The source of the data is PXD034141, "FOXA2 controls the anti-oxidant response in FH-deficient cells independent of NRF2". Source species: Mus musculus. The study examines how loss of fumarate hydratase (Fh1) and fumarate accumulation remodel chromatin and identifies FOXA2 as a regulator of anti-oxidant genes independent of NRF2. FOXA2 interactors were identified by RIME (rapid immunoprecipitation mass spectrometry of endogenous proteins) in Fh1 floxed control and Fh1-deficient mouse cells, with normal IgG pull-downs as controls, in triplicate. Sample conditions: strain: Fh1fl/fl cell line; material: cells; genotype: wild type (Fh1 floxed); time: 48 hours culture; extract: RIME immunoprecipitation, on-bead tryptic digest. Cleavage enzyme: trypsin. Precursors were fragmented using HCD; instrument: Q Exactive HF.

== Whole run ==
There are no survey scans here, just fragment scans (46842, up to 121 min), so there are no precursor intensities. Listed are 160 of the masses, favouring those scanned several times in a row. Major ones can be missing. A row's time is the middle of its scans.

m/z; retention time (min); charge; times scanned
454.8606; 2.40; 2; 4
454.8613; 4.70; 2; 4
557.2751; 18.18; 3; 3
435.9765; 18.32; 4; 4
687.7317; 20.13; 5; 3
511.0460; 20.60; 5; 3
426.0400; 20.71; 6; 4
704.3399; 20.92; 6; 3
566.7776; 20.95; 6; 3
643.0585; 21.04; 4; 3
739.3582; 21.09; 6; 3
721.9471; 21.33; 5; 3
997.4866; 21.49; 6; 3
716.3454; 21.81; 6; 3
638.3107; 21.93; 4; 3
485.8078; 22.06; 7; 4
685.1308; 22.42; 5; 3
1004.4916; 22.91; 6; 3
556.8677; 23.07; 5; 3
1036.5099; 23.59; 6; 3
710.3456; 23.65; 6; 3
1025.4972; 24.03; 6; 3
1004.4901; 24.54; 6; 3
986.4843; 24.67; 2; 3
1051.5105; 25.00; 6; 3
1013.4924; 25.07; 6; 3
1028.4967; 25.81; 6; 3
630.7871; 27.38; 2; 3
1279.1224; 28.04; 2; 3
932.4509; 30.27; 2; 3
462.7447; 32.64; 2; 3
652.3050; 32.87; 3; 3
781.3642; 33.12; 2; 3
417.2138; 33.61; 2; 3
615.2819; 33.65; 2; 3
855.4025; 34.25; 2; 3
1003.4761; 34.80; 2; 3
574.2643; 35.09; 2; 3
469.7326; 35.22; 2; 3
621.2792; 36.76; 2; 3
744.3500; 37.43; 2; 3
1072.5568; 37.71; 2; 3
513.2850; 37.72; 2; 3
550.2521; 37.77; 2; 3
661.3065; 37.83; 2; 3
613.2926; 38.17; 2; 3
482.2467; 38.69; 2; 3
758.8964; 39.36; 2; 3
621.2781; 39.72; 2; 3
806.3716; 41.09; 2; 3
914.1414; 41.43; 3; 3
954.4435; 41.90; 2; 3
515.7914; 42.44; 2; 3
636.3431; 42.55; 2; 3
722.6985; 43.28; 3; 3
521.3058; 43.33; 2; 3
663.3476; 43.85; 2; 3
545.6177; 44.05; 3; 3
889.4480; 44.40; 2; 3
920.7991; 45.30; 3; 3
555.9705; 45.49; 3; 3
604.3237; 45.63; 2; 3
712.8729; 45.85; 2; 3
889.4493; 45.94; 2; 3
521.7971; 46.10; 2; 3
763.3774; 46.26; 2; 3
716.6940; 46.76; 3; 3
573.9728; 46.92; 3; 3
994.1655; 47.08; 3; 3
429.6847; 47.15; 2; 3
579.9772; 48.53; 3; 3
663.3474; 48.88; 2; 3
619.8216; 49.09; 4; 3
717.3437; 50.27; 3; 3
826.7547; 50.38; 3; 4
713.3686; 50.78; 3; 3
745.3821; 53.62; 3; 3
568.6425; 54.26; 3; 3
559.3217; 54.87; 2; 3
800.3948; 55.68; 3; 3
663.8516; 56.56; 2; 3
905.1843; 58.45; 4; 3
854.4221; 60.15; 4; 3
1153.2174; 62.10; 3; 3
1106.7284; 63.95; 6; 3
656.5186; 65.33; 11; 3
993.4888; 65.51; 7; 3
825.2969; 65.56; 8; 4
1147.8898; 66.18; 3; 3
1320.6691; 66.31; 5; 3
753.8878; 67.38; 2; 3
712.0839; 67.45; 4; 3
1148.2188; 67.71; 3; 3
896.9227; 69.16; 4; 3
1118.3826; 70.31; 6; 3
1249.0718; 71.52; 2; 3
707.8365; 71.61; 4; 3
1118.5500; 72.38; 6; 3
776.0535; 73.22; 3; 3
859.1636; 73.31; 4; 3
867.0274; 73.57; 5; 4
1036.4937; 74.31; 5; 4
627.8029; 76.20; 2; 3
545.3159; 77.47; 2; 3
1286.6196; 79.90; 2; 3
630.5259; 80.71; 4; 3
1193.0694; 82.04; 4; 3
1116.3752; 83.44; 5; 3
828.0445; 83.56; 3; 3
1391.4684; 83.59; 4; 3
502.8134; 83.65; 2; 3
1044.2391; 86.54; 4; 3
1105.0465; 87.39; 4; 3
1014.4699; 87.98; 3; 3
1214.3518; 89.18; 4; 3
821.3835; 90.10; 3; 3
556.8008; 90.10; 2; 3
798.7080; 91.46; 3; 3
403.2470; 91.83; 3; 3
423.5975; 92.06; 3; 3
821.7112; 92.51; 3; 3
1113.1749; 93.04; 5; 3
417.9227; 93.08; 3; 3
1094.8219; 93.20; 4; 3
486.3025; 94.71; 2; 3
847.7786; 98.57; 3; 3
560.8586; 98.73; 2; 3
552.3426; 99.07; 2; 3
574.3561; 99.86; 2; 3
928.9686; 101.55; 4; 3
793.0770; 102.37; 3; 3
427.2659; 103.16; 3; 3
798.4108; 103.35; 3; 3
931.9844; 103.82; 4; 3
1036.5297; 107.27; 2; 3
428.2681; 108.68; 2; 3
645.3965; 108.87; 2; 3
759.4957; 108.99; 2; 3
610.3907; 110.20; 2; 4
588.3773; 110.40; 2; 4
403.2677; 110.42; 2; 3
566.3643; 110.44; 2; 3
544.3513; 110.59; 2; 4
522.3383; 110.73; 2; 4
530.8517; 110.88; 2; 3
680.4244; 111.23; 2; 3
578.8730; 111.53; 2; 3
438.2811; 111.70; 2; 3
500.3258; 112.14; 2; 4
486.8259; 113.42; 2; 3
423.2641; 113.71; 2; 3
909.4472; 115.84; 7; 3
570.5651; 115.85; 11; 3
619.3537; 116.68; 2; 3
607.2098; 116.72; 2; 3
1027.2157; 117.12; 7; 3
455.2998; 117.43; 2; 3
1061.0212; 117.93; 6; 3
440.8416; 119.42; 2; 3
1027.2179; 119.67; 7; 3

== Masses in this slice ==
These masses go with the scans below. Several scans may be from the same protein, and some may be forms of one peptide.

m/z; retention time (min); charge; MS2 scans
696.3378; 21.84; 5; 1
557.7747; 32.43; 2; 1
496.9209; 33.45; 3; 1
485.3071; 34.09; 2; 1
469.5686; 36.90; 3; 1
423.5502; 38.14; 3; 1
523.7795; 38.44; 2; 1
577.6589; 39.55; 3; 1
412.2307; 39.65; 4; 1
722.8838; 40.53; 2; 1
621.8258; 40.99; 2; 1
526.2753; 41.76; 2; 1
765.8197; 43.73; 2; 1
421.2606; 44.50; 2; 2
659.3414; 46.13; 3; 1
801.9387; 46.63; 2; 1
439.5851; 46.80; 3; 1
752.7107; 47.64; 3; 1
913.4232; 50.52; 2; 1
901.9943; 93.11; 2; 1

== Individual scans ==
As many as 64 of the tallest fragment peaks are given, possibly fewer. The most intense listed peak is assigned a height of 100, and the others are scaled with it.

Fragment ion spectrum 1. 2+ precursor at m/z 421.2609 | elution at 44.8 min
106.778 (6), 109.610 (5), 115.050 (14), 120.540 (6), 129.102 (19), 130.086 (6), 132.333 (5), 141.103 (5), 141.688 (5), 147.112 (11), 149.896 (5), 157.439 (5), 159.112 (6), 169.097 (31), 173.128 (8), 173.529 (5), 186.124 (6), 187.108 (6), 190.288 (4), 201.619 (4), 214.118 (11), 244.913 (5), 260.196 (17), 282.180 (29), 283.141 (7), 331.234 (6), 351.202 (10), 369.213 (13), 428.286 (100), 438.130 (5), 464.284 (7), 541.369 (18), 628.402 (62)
Annotation: y1 147.11, y2 260.20, y3 331.23, y4 428.29, y5 541.37, y6 628.40, b2 115.05, b3 214.12, y1-18 129.10, y1-17 130.09, b4-18 283.14, a3 186.12, internal-PA-28 141.10, internal-VS-28 159.11, internal-PA 169.10, internal-VS 187.11, internal-LPA 282.18, internal-SLPA 369.21
ID: GGVSLPALK 99%
Source protein: Histone H1.5 (H1-5, P43276)

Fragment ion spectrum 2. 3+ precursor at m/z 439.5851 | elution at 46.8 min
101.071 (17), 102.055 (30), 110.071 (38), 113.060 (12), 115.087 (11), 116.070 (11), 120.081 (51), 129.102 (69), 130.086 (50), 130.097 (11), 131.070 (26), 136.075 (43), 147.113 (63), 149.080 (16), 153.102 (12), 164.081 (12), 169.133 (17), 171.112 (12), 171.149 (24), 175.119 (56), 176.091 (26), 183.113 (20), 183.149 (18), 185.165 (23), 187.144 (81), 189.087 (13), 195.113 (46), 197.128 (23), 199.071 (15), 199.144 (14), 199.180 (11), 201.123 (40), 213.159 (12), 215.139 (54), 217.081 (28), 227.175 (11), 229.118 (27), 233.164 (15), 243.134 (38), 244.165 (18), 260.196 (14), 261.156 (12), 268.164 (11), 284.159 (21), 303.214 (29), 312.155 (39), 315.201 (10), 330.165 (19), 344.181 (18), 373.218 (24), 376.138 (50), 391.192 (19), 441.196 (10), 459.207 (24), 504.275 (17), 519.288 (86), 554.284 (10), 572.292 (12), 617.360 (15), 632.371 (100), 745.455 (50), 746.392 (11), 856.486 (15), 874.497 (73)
Annotation: y1 147.11, b2 217.08, b3 330.17, b4 459.21, y1-18 129.10, y1-17 130.09, b2-18 199.07, b3-18 312.16, b4-18 441.20, a2 189.09, imm(E) 102.06
ID: TN[Deamidated]LEVEKLLEK 40%; or other 60%
Source protein: Titin (Ttn, A2ASS6), if the peptide is right

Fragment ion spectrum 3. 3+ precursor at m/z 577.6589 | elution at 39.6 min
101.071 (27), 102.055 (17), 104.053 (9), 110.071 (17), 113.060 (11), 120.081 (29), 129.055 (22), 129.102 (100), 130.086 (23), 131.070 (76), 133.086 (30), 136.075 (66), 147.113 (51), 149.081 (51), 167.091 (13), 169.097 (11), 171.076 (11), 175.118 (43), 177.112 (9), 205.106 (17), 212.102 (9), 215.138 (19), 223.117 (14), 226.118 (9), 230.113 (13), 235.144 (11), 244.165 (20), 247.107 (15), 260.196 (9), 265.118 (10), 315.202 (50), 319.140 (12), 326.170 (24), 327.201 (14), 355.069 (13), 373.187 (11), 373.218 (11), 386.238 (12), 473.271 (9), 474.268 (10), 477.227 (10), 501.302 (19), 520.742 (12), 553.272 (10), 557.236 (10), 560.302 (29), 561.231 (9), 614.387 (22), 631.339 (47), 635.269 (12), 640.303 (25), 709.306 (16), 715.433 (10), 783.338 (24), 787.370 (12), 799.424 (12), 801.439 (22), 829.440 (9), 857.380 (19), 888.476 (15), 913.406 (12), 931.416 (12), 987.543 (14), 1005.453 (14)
Annotation: y1 147.11, y3 315.20, y4 386.24, y5 473.27, y6 560.30, y7 631.34, y9 801.44, y10 888.48, b5 501.30, b6 614.39, b7 715.43, b10 987.54, y1-18 129.10, y1-17 130.09, imm(Q) 101.07
ID: KATSLLTQSGLASSAPAK 99%
Source protein: Ribosomal L1 domain-containing protein 1 (Rsl1d1, Q8BVY0)

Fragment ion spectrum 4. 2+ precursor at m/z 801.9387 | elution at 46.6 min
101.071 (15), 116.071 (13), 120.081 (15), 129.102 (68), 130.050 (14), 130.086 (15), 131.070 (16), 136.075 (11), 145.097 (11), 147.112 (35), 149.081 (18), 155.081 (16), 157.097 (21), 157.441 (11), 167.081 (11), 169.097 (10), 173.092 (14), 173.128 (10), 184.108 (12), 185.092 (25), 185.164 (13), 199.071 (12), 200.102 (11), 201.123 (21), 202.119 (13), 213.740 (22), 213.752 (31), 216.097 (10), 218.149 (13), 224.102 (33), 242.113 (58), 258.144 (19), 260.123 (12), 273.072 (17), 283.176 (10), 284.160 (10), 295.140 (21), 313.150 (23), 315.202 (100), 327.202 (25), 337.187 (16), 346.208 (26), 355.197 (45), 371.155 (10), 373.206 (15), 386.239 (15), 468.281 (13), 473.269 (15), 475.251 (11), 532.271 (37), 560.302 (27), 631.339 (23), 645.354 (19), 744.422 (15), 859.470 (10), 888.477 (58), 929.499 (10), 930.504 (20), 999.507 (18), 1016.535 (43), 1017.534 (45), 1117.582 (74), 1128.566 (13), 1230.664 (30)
Relative to scan 3, the neutral mass is about 128.09 Da lighter. Recurring here: scan 3's y1, y3, y4, y5, y6, y7 and y10. Shifted by that mass: scan 3's b5 to 373.21 (b4 here).
Annotation: y1 147.11, y2 218.15, y3 315.20, y4 386.24, y5 473.27, y6 560.30, y7 631.34, y8 744.42, y10 888.48, y11 1016.54, y12 1117.58, y13 1230.66, b2 173.09, b3 260.12, b4 373.21, y1-18 129.10, y1-17 130.09, y2-17 201.12, y11-17 999.51, b2-18 155.08, b3-18 242.11, b4-18 355.20, b5-18 468.28, a2 145.10, internal-AP 169.10, internal-QS 216.10, internal-SGL 258.14, imm(Q) 101.07, y11 M+1 1017.53
ID: ATSLLTQSGLASSAPAK 99%
Source protein: Ribosomal L1 domain-containing protein 1 (Rsl1d1, Q8BVY0)

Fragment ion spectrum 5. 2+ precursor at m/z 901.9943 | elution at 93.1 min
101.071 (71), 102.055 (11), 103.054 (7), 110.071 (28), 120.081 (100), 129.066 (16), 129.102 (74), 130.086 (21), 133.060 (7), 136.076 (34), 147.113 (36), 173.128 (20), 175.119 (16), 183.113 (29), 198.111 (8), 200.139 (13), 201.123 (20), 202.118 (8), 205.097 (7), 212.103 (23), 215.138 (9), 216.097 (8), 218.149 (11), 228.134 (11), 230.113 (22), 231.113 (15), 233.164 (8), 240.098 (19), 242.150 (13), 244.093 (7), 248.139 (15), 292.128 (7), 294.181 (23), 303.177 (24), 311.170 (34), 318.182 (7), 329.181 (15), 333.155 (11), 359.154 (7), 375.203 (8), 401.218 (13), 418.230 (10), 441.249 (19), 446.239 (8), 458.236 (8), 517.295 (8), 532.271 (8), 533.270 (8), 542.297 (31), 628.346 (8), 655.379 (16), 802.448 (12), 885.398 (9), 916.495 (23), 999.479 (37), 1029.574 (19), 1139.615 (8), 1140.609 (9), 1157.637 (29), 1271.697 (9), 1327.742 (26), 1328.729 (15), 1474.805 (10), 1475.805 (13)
Annotation: y1 147.11, y2 294.18, y3 441.25, y4 542.30, y5 655.38, y6 802.45, y7 916.50, y8 1029.57, y9 1157.64, y11 1327.74, y12 1474.81, b2 201.12, b3 329.18, b5 533.27, y1-18 129.10, y1-17 130.09, y9-18 1139.62, y9-17 1140.61, b2-18 183.11, b3-18 311.17, b4-18 458.24, b6-18 628.35, a2 173.13, internal-LN-28 200.14, internal-TQ-28 202.12, internal-FG 205.10, internal-TQ-18 212.10, internal-LT 215.14, internal-LN 228.13, internal-TQ 230.11, internal-LQ 242.15, internal-FGL 318.18, internal-QFG 333.16, internal-LNF 375.20, internal-QFGL 446.24, imm(Q) 101.07, imm(F) 120.08, y12 M+1 1475.81
ID: VTQFGLQLNFLTFFK 99%
Source protein: Protein RRP5 homolog (Pdcd11, Q6NS46)

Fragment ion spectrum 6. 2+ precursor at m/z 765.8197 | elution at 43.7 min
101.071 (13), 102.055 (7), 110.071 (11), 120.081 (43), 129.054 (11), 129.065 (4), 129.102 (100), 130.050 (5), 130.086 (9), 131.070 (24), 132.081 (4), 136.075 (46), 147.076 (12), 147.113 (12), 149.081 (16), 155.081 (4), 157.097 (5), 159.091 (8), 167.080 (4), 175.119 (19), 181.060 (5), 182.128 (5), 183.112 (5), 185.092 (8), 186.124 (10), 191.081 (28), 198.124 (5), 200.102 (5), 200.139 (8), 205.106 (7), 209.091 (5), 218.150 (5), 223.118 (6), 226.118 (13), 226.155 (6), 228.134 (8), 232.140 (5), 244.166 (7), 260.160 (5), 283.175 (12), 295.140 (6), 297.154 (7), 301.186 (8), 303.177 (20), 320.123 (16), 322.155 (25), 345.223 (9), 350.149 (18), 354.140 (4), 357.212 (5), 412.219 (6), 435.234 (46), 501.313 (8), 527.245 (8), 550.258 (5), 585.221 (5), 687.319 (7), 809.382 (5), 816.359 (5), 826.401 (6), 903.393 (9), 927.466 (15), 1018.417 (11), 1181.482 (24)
Annotation: y1 175.12, y3 435.23, y4 550.26, y5 687.32, y6 816.36, y7 903.39, y8 1018.42, y9 1181.48, b2 350.15, a2 322.16, internal-SEH 354.14, imm(E) 102.06, imm(H) 110.07, imm(Y) 136.08, imm(W) 159.09
ID: YWYDSEHDPYR 99%
Source protein: Protein transport protein Sec16A (Sec16a, E9QAT4)

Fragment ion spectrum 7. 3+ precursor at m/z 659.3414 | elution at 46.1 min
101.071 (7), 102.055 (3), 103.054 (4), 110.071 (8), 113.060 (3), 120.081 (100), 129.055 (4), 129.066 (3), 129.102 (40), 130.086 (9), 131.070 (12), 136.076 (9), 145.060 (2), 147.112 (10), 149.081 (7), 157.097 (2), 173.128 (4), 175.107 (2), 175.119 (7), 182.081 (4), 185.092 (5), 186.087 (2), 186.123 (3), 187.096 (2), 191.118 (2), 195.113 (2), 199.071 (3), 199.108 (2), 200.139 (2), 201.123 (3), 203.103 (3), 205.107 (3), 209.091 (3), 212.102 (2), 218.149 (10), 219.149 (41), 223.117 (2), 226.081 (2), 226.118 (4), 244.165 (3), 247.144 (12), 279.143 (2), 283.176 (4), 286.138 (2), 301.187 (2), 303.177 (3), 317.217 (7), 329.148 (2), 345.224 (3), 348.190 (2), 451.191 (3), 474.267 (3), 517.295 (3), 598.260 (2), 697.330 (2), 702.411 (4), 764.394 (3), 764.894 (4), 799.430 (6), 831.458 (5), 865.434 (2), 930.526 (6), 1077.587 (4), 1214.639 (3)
Annotation: y1 147.11, y2 218.15, y3 317.22, y7 702.41, y8 831.46, y9 930.53, y10 1077.59, y11 1214.64, y14^2 764.39, y16^2 865.43, b2 247.14, b3 348.19, y1-18 129.10, y1-17 130.09, y2-18 200.14, y2-17 201.12, a2 219.15, internal-PS-28 157.10, internal-TT-28 175.11, internal-PS 185.09, internal-GQ 186.09, internal-TP 199.11, internal-TT 203.10, internal-TPS 286.14, internal-PSEH 451.19, internal-PSEHF 598.26, internal-PSEHFV 697.33, imm(Q) 101.07, imm(E) 102.06, imm(H) 110.07, imm(F) 120.08, y14^2 M+1 764.89
ID: FVTTPSEHFVEGQTVVAK 99%
Source protein: Protein RRP5 homolog (Pdcd11, Q6NS46)

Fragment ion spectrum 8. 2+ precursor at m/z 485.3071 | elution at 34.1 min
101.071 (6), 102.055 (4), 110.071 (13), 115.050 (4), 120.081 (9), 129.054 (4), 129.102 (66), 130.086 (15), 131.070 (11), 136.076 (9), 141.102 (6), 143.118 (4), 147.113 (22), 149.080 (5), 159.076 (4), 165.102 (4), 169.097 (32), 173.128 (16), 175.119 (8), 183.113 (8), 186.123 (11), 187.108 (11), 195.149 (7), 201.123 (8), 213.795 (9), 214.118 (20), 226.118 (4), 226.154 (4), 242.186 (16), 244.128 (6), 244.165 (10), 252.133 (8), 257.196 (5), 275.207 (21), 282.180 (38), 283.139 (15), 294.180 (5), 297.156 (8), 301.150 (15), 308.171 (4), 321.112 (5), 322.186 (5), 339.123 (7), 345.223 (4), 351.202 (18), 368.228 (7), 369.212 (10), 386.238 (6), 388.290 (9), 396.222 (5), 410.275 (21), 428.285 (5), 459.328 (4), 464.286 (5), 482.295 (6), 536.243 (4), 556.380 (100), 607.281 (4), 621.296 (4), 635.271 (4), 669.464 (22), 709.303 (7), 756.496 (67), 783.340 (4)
Relative to scan 1, this peptide measures about 128.09 Da heavier. The peaks in common include that scan's b2, b3 and y1. Moved by the same mass: that scan's y2 to 388.29 (y3 here), y3 to 459.33 (y4 here), y4 to 556.38 (y5 here), y5 to 669.46 (y6 here), y6 to 756.50 (y7 here).
Annotation: y1 147.11, y2 275.21, y3 388.29, y4 459.33, y5 556.38, y6 669.46, y7 756.50, y8^2 428.29, b2 115.05, b3 214.12, b4 301.15, y1-18 129.10, y1-17 130.09, y2-18 257.20, b4-18 283.14, b5-18 396.22, a3 186.12, internal-PA-28 141.10, internal-PA 169.10, internal-SL-28 173.13, internal-SL-18 183.11, internal-VS 187.11, internal-SL 201.12, internal-GVS-18 226.12, internal-LK 242.19, internal-GVS 244.13, internal-LPA 282.18, internal-SLPA 369.21, internal-PALK 410.28
ID: GGVSLPALKK 99%
Source protein: Histone H1.5 (H1-5, P43276)

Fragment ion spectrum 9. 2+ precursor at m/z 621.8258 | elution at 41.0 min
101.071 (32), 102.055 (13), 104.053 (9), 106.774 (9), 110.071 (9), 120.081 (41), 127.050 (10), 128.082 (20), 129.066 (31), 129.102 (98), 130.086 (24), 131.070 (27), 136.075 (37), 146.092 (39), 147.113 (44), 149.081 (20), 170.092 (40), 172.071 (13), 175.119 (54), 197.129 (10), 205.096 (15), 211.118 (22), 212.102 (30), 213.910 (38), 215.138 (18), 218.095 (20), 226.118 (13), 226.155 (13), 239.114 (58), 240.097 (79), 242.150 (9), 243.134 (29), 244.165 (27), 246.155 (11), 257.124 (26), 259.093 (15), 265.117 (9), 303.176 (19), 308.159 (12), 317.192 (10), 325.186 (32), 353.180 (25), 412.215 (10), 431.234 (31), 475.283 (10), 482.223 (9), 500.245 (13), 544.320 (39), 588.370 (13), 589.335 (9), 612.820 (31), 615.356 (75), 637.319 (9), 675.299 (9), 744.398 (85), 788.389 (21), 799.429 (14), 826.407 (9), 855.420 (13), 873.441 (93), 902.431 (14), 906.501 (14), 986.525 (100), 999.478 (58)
Annotation: y1 175.12, y2 246.16, y3 317.19, y4 431.23, y5 544.32, y6 615.36, y7 744.40, y8 873.44, y9 986.53, b2 257.12, b2-18 239.11, b2-17 240.10, b3-17 353.18, b4-17 482.22, a1 101.07, prec-18^2 612.82, internal-LE-28 215.14, internal-QL 242.15, internal-LE 243.13, internal-EE 259.09, imm(E) 102.06
ID: QQLEEALNAAR 99%
Source protein: a variant or close relative of Cingulin (Cgn, P59242)

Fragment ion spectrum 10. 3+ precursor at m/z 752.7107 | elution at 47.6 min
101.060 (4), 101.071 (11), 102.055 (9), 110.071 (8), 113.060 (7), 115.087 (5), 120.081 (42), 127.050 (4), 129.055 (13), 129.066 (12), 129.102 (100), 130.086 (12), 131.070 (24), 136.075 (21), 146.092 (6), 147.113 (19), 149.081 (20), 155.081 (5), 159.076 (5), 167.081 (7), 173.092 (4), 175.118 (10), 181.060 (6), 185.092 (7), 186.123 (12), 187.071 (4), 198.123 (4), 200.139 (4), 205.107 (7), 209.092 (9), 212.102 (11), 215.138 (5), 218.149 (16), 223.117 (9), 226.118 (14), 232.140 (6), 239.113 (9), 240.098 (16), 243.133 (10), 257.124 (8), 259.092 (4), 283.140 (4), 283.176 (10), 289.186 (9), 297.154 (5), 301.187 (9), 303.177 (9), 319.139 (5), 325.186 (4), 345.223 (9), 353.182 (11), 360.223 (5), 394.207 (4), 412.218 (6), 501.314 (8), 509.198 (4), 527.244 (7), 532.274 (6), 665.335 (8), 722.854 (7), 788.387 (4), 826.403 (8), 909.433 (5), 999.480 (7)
Annotation: y1 147.11, y2 218.15, y3 289.19, y4 360.22, y13^2 665.34, y14^2 722.85, b2 257.12, y1-18 129.10, y1-17 130.09, y2-18 200.14, b2-18 239.11, b2-17 240.10, b3-17 353.18, b8-18 909.43, a1 101.07, imm(E) 102.06
ID: QQLEEALN[Deamidated]AAREEEGNLAAAK 60%; or QQLEEALNAAREEEGNLAAAK at M+1 15%; or QQLEEALNAAREEEGN[Deamidated]LAAAK 10%; or other 15%
Source protein: a variant or close relative of Cingulin (Cgn, P59242)

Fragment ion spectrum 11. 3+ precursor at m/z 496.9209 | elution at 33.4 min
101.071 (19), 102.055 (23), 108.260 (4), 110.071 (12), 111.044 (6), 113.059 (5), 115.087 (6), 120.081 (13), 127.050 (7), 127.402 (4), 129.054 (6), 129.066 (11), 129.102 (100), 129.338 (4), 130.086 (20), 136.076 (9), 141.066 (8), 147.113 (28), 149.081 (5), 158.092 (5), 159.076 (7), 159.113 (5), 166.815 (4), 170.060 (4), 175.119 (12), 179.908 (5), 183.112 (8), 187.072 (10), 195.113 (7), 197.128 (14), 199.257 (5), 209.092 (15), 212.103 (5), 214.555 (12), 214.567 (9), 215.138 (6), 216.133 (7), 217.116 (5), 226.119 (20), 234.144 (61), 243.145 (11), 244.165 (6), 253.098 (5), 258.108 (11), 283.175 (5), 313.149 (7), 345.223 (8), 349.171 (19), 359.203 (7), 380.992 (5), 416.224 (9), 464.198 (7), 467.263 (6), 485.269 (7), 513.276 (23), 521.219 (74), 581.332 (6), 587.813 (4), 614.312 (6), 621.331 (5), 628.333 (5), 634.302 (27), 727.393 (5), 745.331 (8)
Annotation: y1 147.11, y2 234.14, y3 349.17, y4 464.20, y5 521.22, y6 634.30, b4 485.27, b6 727.39, y1-18 129.10, y1-17 130.09, y2-18 216.13, y2-17 217.12, y7-17 745.33, b4-18 467.26, b5-17 581.33, imm(Q) 101.07, imm(E) 102.06
ID: LNKELEQIGDDSK 99%
Source protein: Cingulin (Cgn, P59242)

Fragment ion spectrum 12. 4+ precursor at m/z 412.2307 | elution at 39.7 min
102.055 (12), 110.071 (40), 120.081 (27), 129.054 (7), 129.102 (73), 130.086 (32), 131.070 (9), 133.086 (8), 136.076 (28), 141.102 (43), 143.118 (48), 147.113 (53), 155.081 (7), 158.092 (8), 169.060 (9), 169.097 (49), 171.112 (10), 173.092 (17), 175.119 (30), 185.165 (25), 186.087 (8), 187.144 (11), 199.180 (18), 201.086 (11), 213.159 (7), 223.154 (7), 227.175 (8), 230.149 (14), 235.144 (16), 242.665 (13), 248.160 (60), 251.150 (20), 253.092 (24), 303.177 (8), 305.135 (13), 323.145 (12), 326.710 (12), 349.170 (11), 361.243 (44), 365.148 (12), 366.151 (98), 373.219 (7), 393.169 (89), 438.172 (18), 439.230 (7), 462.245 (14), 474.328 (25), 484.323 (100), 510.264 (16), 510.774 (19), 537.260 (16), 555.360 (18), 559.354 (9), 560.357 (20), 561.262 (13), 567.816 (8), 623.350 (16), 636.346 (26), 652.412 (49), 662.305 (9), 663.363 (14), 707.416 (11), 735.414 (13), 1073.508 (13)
Annotation: y1 147.11, y2 248.16, y3 361.24, y4 474.33, b2 186.09, b3 323.15, b4 438.17, b10 1073.51, b10^2 537.26, y1-18 129.10, y1-17 130.09, y2-18 230.15, b2-17 169.06, b3-18 305.14, a2 158.09, internal-PDRPIG 636.35, imm(H) 110.07
ID: GQHDPDRPIGVLLTK 99%
Source protein: Tight junction protein 2 (Tjp2, Q9Z0U1)

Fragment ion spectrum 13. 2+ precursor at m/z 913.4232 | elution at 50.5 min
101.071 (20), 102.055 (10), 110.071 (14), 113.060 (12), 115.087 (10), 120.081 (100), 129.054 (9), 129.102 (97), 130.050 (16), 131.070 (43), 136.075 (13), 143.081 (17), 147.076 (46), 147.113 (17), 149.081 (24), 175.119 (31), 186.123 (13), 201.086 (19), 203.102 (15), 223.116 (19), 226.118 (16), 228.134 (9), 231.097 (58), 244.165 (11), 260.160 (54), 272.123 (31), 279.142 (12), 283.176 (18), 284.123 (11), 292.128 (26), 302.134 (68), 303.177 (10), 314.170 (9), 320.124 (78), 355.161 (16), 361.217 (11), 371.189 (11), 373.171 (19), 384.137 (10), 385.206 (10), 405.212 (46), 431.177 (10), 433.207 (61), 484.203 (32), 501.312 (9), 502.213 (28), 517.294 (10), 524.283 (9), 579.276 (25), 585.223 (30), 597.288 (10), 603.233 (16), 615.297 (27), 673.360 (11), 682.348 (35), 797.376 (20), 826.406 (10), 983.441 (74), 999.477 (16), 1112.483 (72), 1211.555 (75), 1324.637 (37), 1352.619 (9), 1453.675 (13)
Annotation: y1 175.12, y3 361.22, y4 524.28, y6 682.35, y7 797.38, y9 983.44, y10 1112.48, y11 1211.56, y12 1324.64, y13 1453.68, b2 231.10, b3 302.13, b4 373.17, b5 502.21, b6 615.30, b3-18 284.12, b4-18 355.16, b5-18 484.20, b6-18 597.29, a2 203.10, internal-EAA 272.12, internal-AEI 314.17, internal-AAEI 385.21, imm(E) 102.06, imm(Y) 136.08
ID: TEAAEIVEGEDSAYSVR 99%
Source protein: Filamin-C (Flnc, Q8VHX6)

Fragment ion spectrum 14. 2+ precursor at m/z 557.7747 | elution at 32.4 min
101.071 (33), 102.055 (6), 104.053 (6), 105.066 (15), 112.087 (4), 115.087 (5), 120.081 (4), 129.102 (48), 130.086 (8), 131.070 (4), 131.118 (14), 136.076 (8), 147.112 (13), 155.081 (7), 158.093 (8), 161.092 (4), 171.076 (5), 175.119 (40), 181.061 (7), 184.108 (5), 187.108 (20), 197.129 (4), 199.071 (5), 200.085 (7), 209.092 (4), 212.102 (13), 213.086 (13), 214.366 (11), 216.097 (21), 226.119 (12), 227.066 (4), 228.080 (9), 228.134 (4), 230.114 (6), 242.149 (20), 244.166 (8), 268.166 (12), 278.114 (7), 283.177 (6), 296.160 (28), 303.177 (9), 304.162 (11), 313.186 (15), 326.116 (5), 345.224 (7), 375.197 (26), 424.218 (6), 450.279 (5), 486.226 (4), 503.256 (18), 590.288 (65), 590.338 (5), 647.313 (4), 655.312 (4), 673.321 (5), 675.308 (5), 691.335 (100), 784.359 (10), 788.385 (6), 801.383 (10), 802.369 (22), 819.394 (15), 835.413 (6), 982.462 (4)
Annotation: y1 175.12, y2 304.16, y3 375.20, y4 503.26, y5 590.29, y6 691.34, y7 819.39, b3 296.16, b4 424.22, y1-17 158.09, y4-17 486.23, y6-18 673.32, y7-18 801.38, y7-17 802.37, a2 155.08, a3 268.17, internal-QT-18 212.10, internal-SQ 216.10, internal-QT 230.11, internal-LQ 242.15, internal-ALQ 313.19, imm(Q) 101.07, imm(E) 102.06, imm(R-17) 112.09
ID: [Gln->pyro-Glu]-QALQTSQAER 99%
Source protein: Cingulin (Cgn, P59242)

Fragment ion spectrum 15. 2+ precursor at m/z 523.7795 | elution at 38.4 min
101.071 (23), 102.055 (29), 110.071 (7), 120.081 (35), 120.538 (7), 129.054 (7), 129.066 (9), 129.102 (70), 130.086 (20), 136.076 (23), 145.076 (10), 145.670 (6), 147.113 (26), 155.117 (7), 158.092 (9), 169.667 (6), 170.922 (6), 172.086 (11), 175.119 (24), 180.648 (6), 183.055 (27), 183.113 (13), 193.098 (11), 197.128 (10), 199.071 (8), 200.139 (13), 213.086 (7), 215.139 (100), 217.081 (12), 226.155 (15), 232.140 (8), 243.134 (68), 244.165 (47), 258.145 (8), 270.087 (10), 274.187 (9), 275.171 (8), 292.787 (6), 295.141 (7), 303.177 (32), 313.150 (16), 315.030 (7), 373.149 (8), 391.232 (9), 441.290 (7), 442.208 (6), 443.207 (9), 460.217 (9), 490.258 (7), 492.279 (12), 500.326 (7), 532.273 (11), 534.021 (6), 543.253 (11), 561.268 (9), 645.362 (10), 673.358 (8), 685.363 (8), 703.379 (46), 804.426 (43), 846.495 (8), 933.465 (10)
Annotation: y1 147.11, y2 244.17, y3 391.23, y4 492.28, y6 703.38, y7 804.43, y8 933.47, b2 243.13, y1-18 129.10, y1-17 130.09, y2-18 226.16, y6-18 685.36, a2 215.14, internal-TPN-18 295.14, internal-TPN 313.15, internal-PNTF 460.22, imm(E) 102.06, imm(F) 120.08
ID: LETPNTFPK 99%
Source protein: Nucleolar and coiled-body phosphoprotein 1 (Nolc1, E9Q5C9)

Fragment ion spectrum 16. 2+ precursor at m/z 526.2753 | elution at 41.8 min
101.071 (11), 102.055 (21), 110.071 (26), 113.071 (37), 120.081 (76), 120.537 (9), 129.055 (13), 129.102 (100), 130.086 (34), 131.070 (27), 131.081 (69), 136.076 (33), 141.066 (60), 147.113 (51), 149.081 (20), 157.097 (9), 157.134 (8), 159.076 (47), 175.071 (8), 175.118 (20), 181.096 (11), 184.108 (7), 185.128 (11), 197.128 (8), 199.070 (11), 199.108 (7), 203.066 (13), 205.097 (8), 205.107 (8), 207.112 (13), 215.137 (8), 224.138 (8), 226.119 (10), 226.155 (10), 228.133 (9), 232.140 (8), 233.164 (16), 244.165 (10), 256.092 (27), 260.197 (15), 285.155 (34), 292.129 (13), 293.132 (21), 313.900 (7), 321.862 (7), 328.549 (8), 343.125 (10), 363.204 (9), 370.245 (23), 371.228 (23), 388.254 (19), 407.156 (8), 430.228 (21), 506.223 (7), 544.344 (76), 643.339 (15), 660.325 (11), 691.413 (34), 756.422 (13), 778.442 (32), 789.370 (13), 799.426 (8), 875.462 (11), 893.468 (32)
Annotation: y1 147.11, y2 260.20, y3 388.25, y5 544.34, y6 691.41, y7 778.44, y8 893.47, b2 159.08, y1-18 129.10, y1-17 130.09, y3-18 370.25, y3-17 371.23, y8-18 875.46, b2-18 141.07, b3-18 256.09, b4-18 343.13, a2 131.08, internal-GV 157.10, internal-DS-28 175.07, internal-DS 203.07, internal-FG 205.10, internal-VQ 228.13, internal-GVQ 285.16, internal-SFG 292.13, internal-DSFG 407.16, imm(Q) 101.07, imm(F) 120.08
ID: GTDSFGVQIK 99%
Source protein: Cingulin (Cgn, P59242)

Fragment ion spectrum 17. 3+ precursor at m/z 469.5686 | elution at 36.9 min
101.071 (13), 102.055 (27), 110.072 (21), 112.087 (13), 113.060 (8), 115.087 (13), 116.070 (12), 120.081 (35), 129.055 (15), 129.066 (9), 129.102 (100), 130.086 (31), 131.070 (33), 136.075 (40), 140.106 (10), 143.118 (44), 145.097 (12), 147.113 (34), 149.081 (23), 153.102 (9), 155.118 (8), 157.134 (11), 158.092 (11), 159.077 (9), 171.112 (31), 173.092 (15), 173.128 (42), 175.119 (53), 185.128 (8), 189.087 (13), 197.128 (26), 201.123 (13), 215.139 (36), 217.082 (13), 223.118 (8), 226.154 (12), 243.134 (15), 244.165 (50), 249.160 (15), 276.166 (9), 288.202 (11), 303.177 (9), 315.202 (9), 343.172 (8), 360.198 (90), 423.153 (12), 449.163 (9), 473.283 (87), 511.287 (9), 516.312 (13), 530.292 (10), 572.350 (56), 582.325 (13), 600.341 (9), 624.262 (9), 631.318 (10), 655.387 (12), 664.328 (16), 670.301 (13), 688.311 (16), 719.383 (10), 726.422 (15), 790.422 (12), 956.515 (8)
Annotation: y1 175.12, y2 303.18, y3 360.20, y4 473.28, y5 572.35, y6 719.38, y7 790.42, b2 171.11, b7 688.31, y1-17 158.09, y3-17 343.17, y6-64 655.39, y7-64 726.42, y9-64 956.52, b2-18 153.10, b7-18 670.30, a2 143.12, imm(Q) 101.07, imm(E) 102.06, imm(R-17) 112.09
ID: VASETEAM[Oxidation]VLGQR 99%
Source protein: a variant or close relative of Cingulin (Cgn, P59242)

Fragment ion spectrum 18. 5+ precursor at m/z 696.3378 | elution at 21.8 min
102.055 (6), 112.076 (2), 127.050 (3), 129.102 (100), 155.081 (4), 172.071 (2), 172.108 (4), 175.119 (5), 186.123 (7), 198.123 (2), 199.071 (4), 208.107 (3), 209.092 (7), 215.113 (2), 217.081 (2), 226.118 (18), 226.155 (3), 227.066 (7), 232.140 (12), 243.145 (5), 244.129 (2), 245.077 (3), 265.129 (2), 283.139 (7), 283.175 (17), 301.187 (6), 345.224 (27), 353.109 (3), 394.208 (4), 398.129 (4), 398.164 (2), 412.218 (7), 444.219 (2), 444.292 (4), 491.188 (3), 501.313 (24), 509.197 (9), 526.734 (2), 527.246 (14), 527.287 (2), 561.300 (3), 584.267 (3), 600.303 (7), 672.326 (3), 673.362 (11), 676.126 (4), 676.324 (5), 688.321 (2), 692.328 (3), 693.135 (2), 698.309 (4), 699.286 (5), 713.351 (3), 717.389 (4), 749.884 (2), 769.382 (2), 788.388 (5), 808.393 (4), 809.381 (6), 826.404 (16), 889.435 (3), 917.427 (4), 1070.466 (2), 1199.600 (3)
Annotation: no assignments
ID: no peptide assigned

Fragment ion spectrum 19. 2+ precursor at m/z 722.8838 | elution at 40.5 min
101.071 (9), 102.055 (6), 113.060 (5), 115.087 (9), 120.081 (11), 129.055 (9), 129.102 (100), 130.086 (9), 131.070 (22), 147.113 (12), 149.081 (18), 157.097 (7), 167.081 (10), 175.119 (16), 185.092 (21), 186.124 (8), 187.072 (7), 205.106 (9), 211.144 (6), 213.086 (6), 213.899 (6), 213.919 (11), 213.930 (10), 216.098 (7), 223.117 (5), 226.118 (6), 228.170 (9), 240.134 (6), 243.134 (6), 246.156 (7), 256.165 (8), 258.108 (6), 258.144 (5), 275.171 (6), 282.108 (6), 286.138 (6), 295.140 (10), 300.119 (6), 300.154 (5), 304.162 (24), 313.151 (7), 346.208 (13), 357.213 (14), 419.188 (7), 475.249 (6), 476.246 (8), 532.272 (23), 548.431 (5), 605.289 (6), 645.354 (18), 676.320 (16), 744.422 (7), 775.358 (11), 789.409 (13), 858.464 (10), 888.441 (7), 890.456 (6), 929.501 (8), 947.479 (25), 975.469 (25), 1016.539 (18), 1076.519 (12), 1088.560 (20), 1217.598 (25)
Annotation: y1 175.12, y2 304.16, y3 419.19, y6 775.36, y7 888.44, y8 975.47, y9 1088.56, y10 1217.60, b2 228.17, b3 357.21, b2-17 211.14, imm(Q) 101.07, imm(E) 102.06
ID: VKELSIQIDDER 98%
Source protein: Cingulin (Cgn, P59242)

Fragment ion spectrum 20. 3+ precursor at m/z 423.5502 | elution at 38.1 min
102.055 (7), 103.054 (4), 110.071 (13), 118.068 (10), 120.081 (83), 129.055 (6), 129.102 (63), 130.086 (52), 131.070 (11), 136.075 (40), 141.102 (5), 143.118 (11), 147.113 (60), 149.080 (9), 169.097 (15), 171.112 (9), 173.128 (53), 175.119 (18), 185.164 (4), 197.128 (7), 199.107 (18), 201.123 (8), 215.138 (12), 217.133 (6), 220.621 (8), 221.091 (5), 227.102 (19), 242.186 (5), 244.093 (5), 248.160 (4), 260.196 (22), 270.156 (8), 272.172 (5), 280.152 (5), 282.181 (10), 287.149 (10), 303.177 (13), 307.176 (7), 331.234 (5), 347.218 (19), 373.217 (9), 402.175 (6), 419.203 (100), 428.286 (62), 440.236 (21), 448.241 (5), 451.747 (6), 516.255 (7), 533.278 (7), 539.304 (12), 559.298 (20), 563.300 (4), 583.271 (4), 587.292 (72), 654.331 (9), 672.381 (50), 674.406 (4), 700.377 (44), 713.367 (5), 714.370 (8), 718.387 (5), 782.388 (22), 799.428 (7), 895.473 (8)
Annotation: y1 175.12, y2 303.18, y3 440.24, y3^2 220.62, y4 539.30, y4^2 270.16, y5 654.33, y7 782.39, y8 895.47, y8^2 448.24, a2 217.13, imm(E) 102.06, imm(H) 110.07, imm(F) 120.08
ID: FPELGADVHQR 99%
Source protein: Protein FAM83H (Fam83h, Q148V8)

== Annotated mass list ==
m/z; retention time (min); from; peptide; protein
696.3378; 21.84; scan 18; unlabelled; -
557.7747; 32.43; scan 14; [Gln->pyro-Glu]-QALQTSQAER; Cgn
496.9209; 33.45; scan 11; LNKELEQIGDDSK; Cgn
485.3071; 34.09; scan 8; GGVSLPALKK; H1-5
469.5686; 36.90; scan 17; VASETEAM[Oxidation]VLGQR; a variant or close relative of Cgn
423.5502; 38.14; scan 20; FPELGADVHQR; Fam83h
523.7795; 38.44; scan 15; LETPNTFPK; Nolc1
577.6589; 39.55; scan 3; KATSLLTQSGLASSAPAK; Rsl1d1
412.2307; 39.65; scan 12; GQHDPDRPIGVLLTK; Tjp2
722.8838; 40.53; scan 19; VKELSIQIDDER; Cgn
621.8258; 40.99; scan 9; QQLEEALNAAR; a variant or close relative of Cgn
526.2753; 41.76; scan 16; GTDSFGVQIK; Cgn
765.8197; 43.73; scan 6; YWYDSEHDPYR; Sec16a
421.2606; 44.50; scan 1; GGVSLPALK; H1-5
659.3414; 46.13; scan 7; FVTTPSEHFVEGQTVVAK; Pdcd11
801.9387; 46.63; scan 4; ATSLLTQSGLASSAPAK; Rsl1d1
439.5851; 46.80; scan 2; TN[Deamidated]LEVEKLLEK (only a guess); Ttn, if the peptide is right
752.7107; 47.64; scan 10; QQLEEALN[Deamidated]AAREEEGNLAAAK (modification uncertain); a variant or close relative of Cgn
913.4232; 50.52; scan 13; TEAAEIVEGEDSAYSVR; Flnc
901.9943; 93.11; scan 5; VTQFGLQLNFLTFFK; Pdcd11

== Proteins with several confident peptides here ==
- Scans 1 and 8: 2 peptides of Histone H1.5 (H1-5, P43276). These scans cover residues 55-64 of its 223 residues.
- Scans 3 and 4: 2 peptides of Ribosomal L1 domain-containing protein 1 (Rsl1d1, Q8BVY0). These scans cover residues 308-325 of its 452 residues.
- Scans 5 and 7: 2 peptides of Protein RRP5 homolog (Pdcd11, Q6NS46). These scans cover residues 291-305 and 765-782 of its 1862 residues.
- Scans 9, 10, 11, 14, 16, 17 and 19: 7 peptides of Cingulin (Cgn, P59242) or of its close relatives.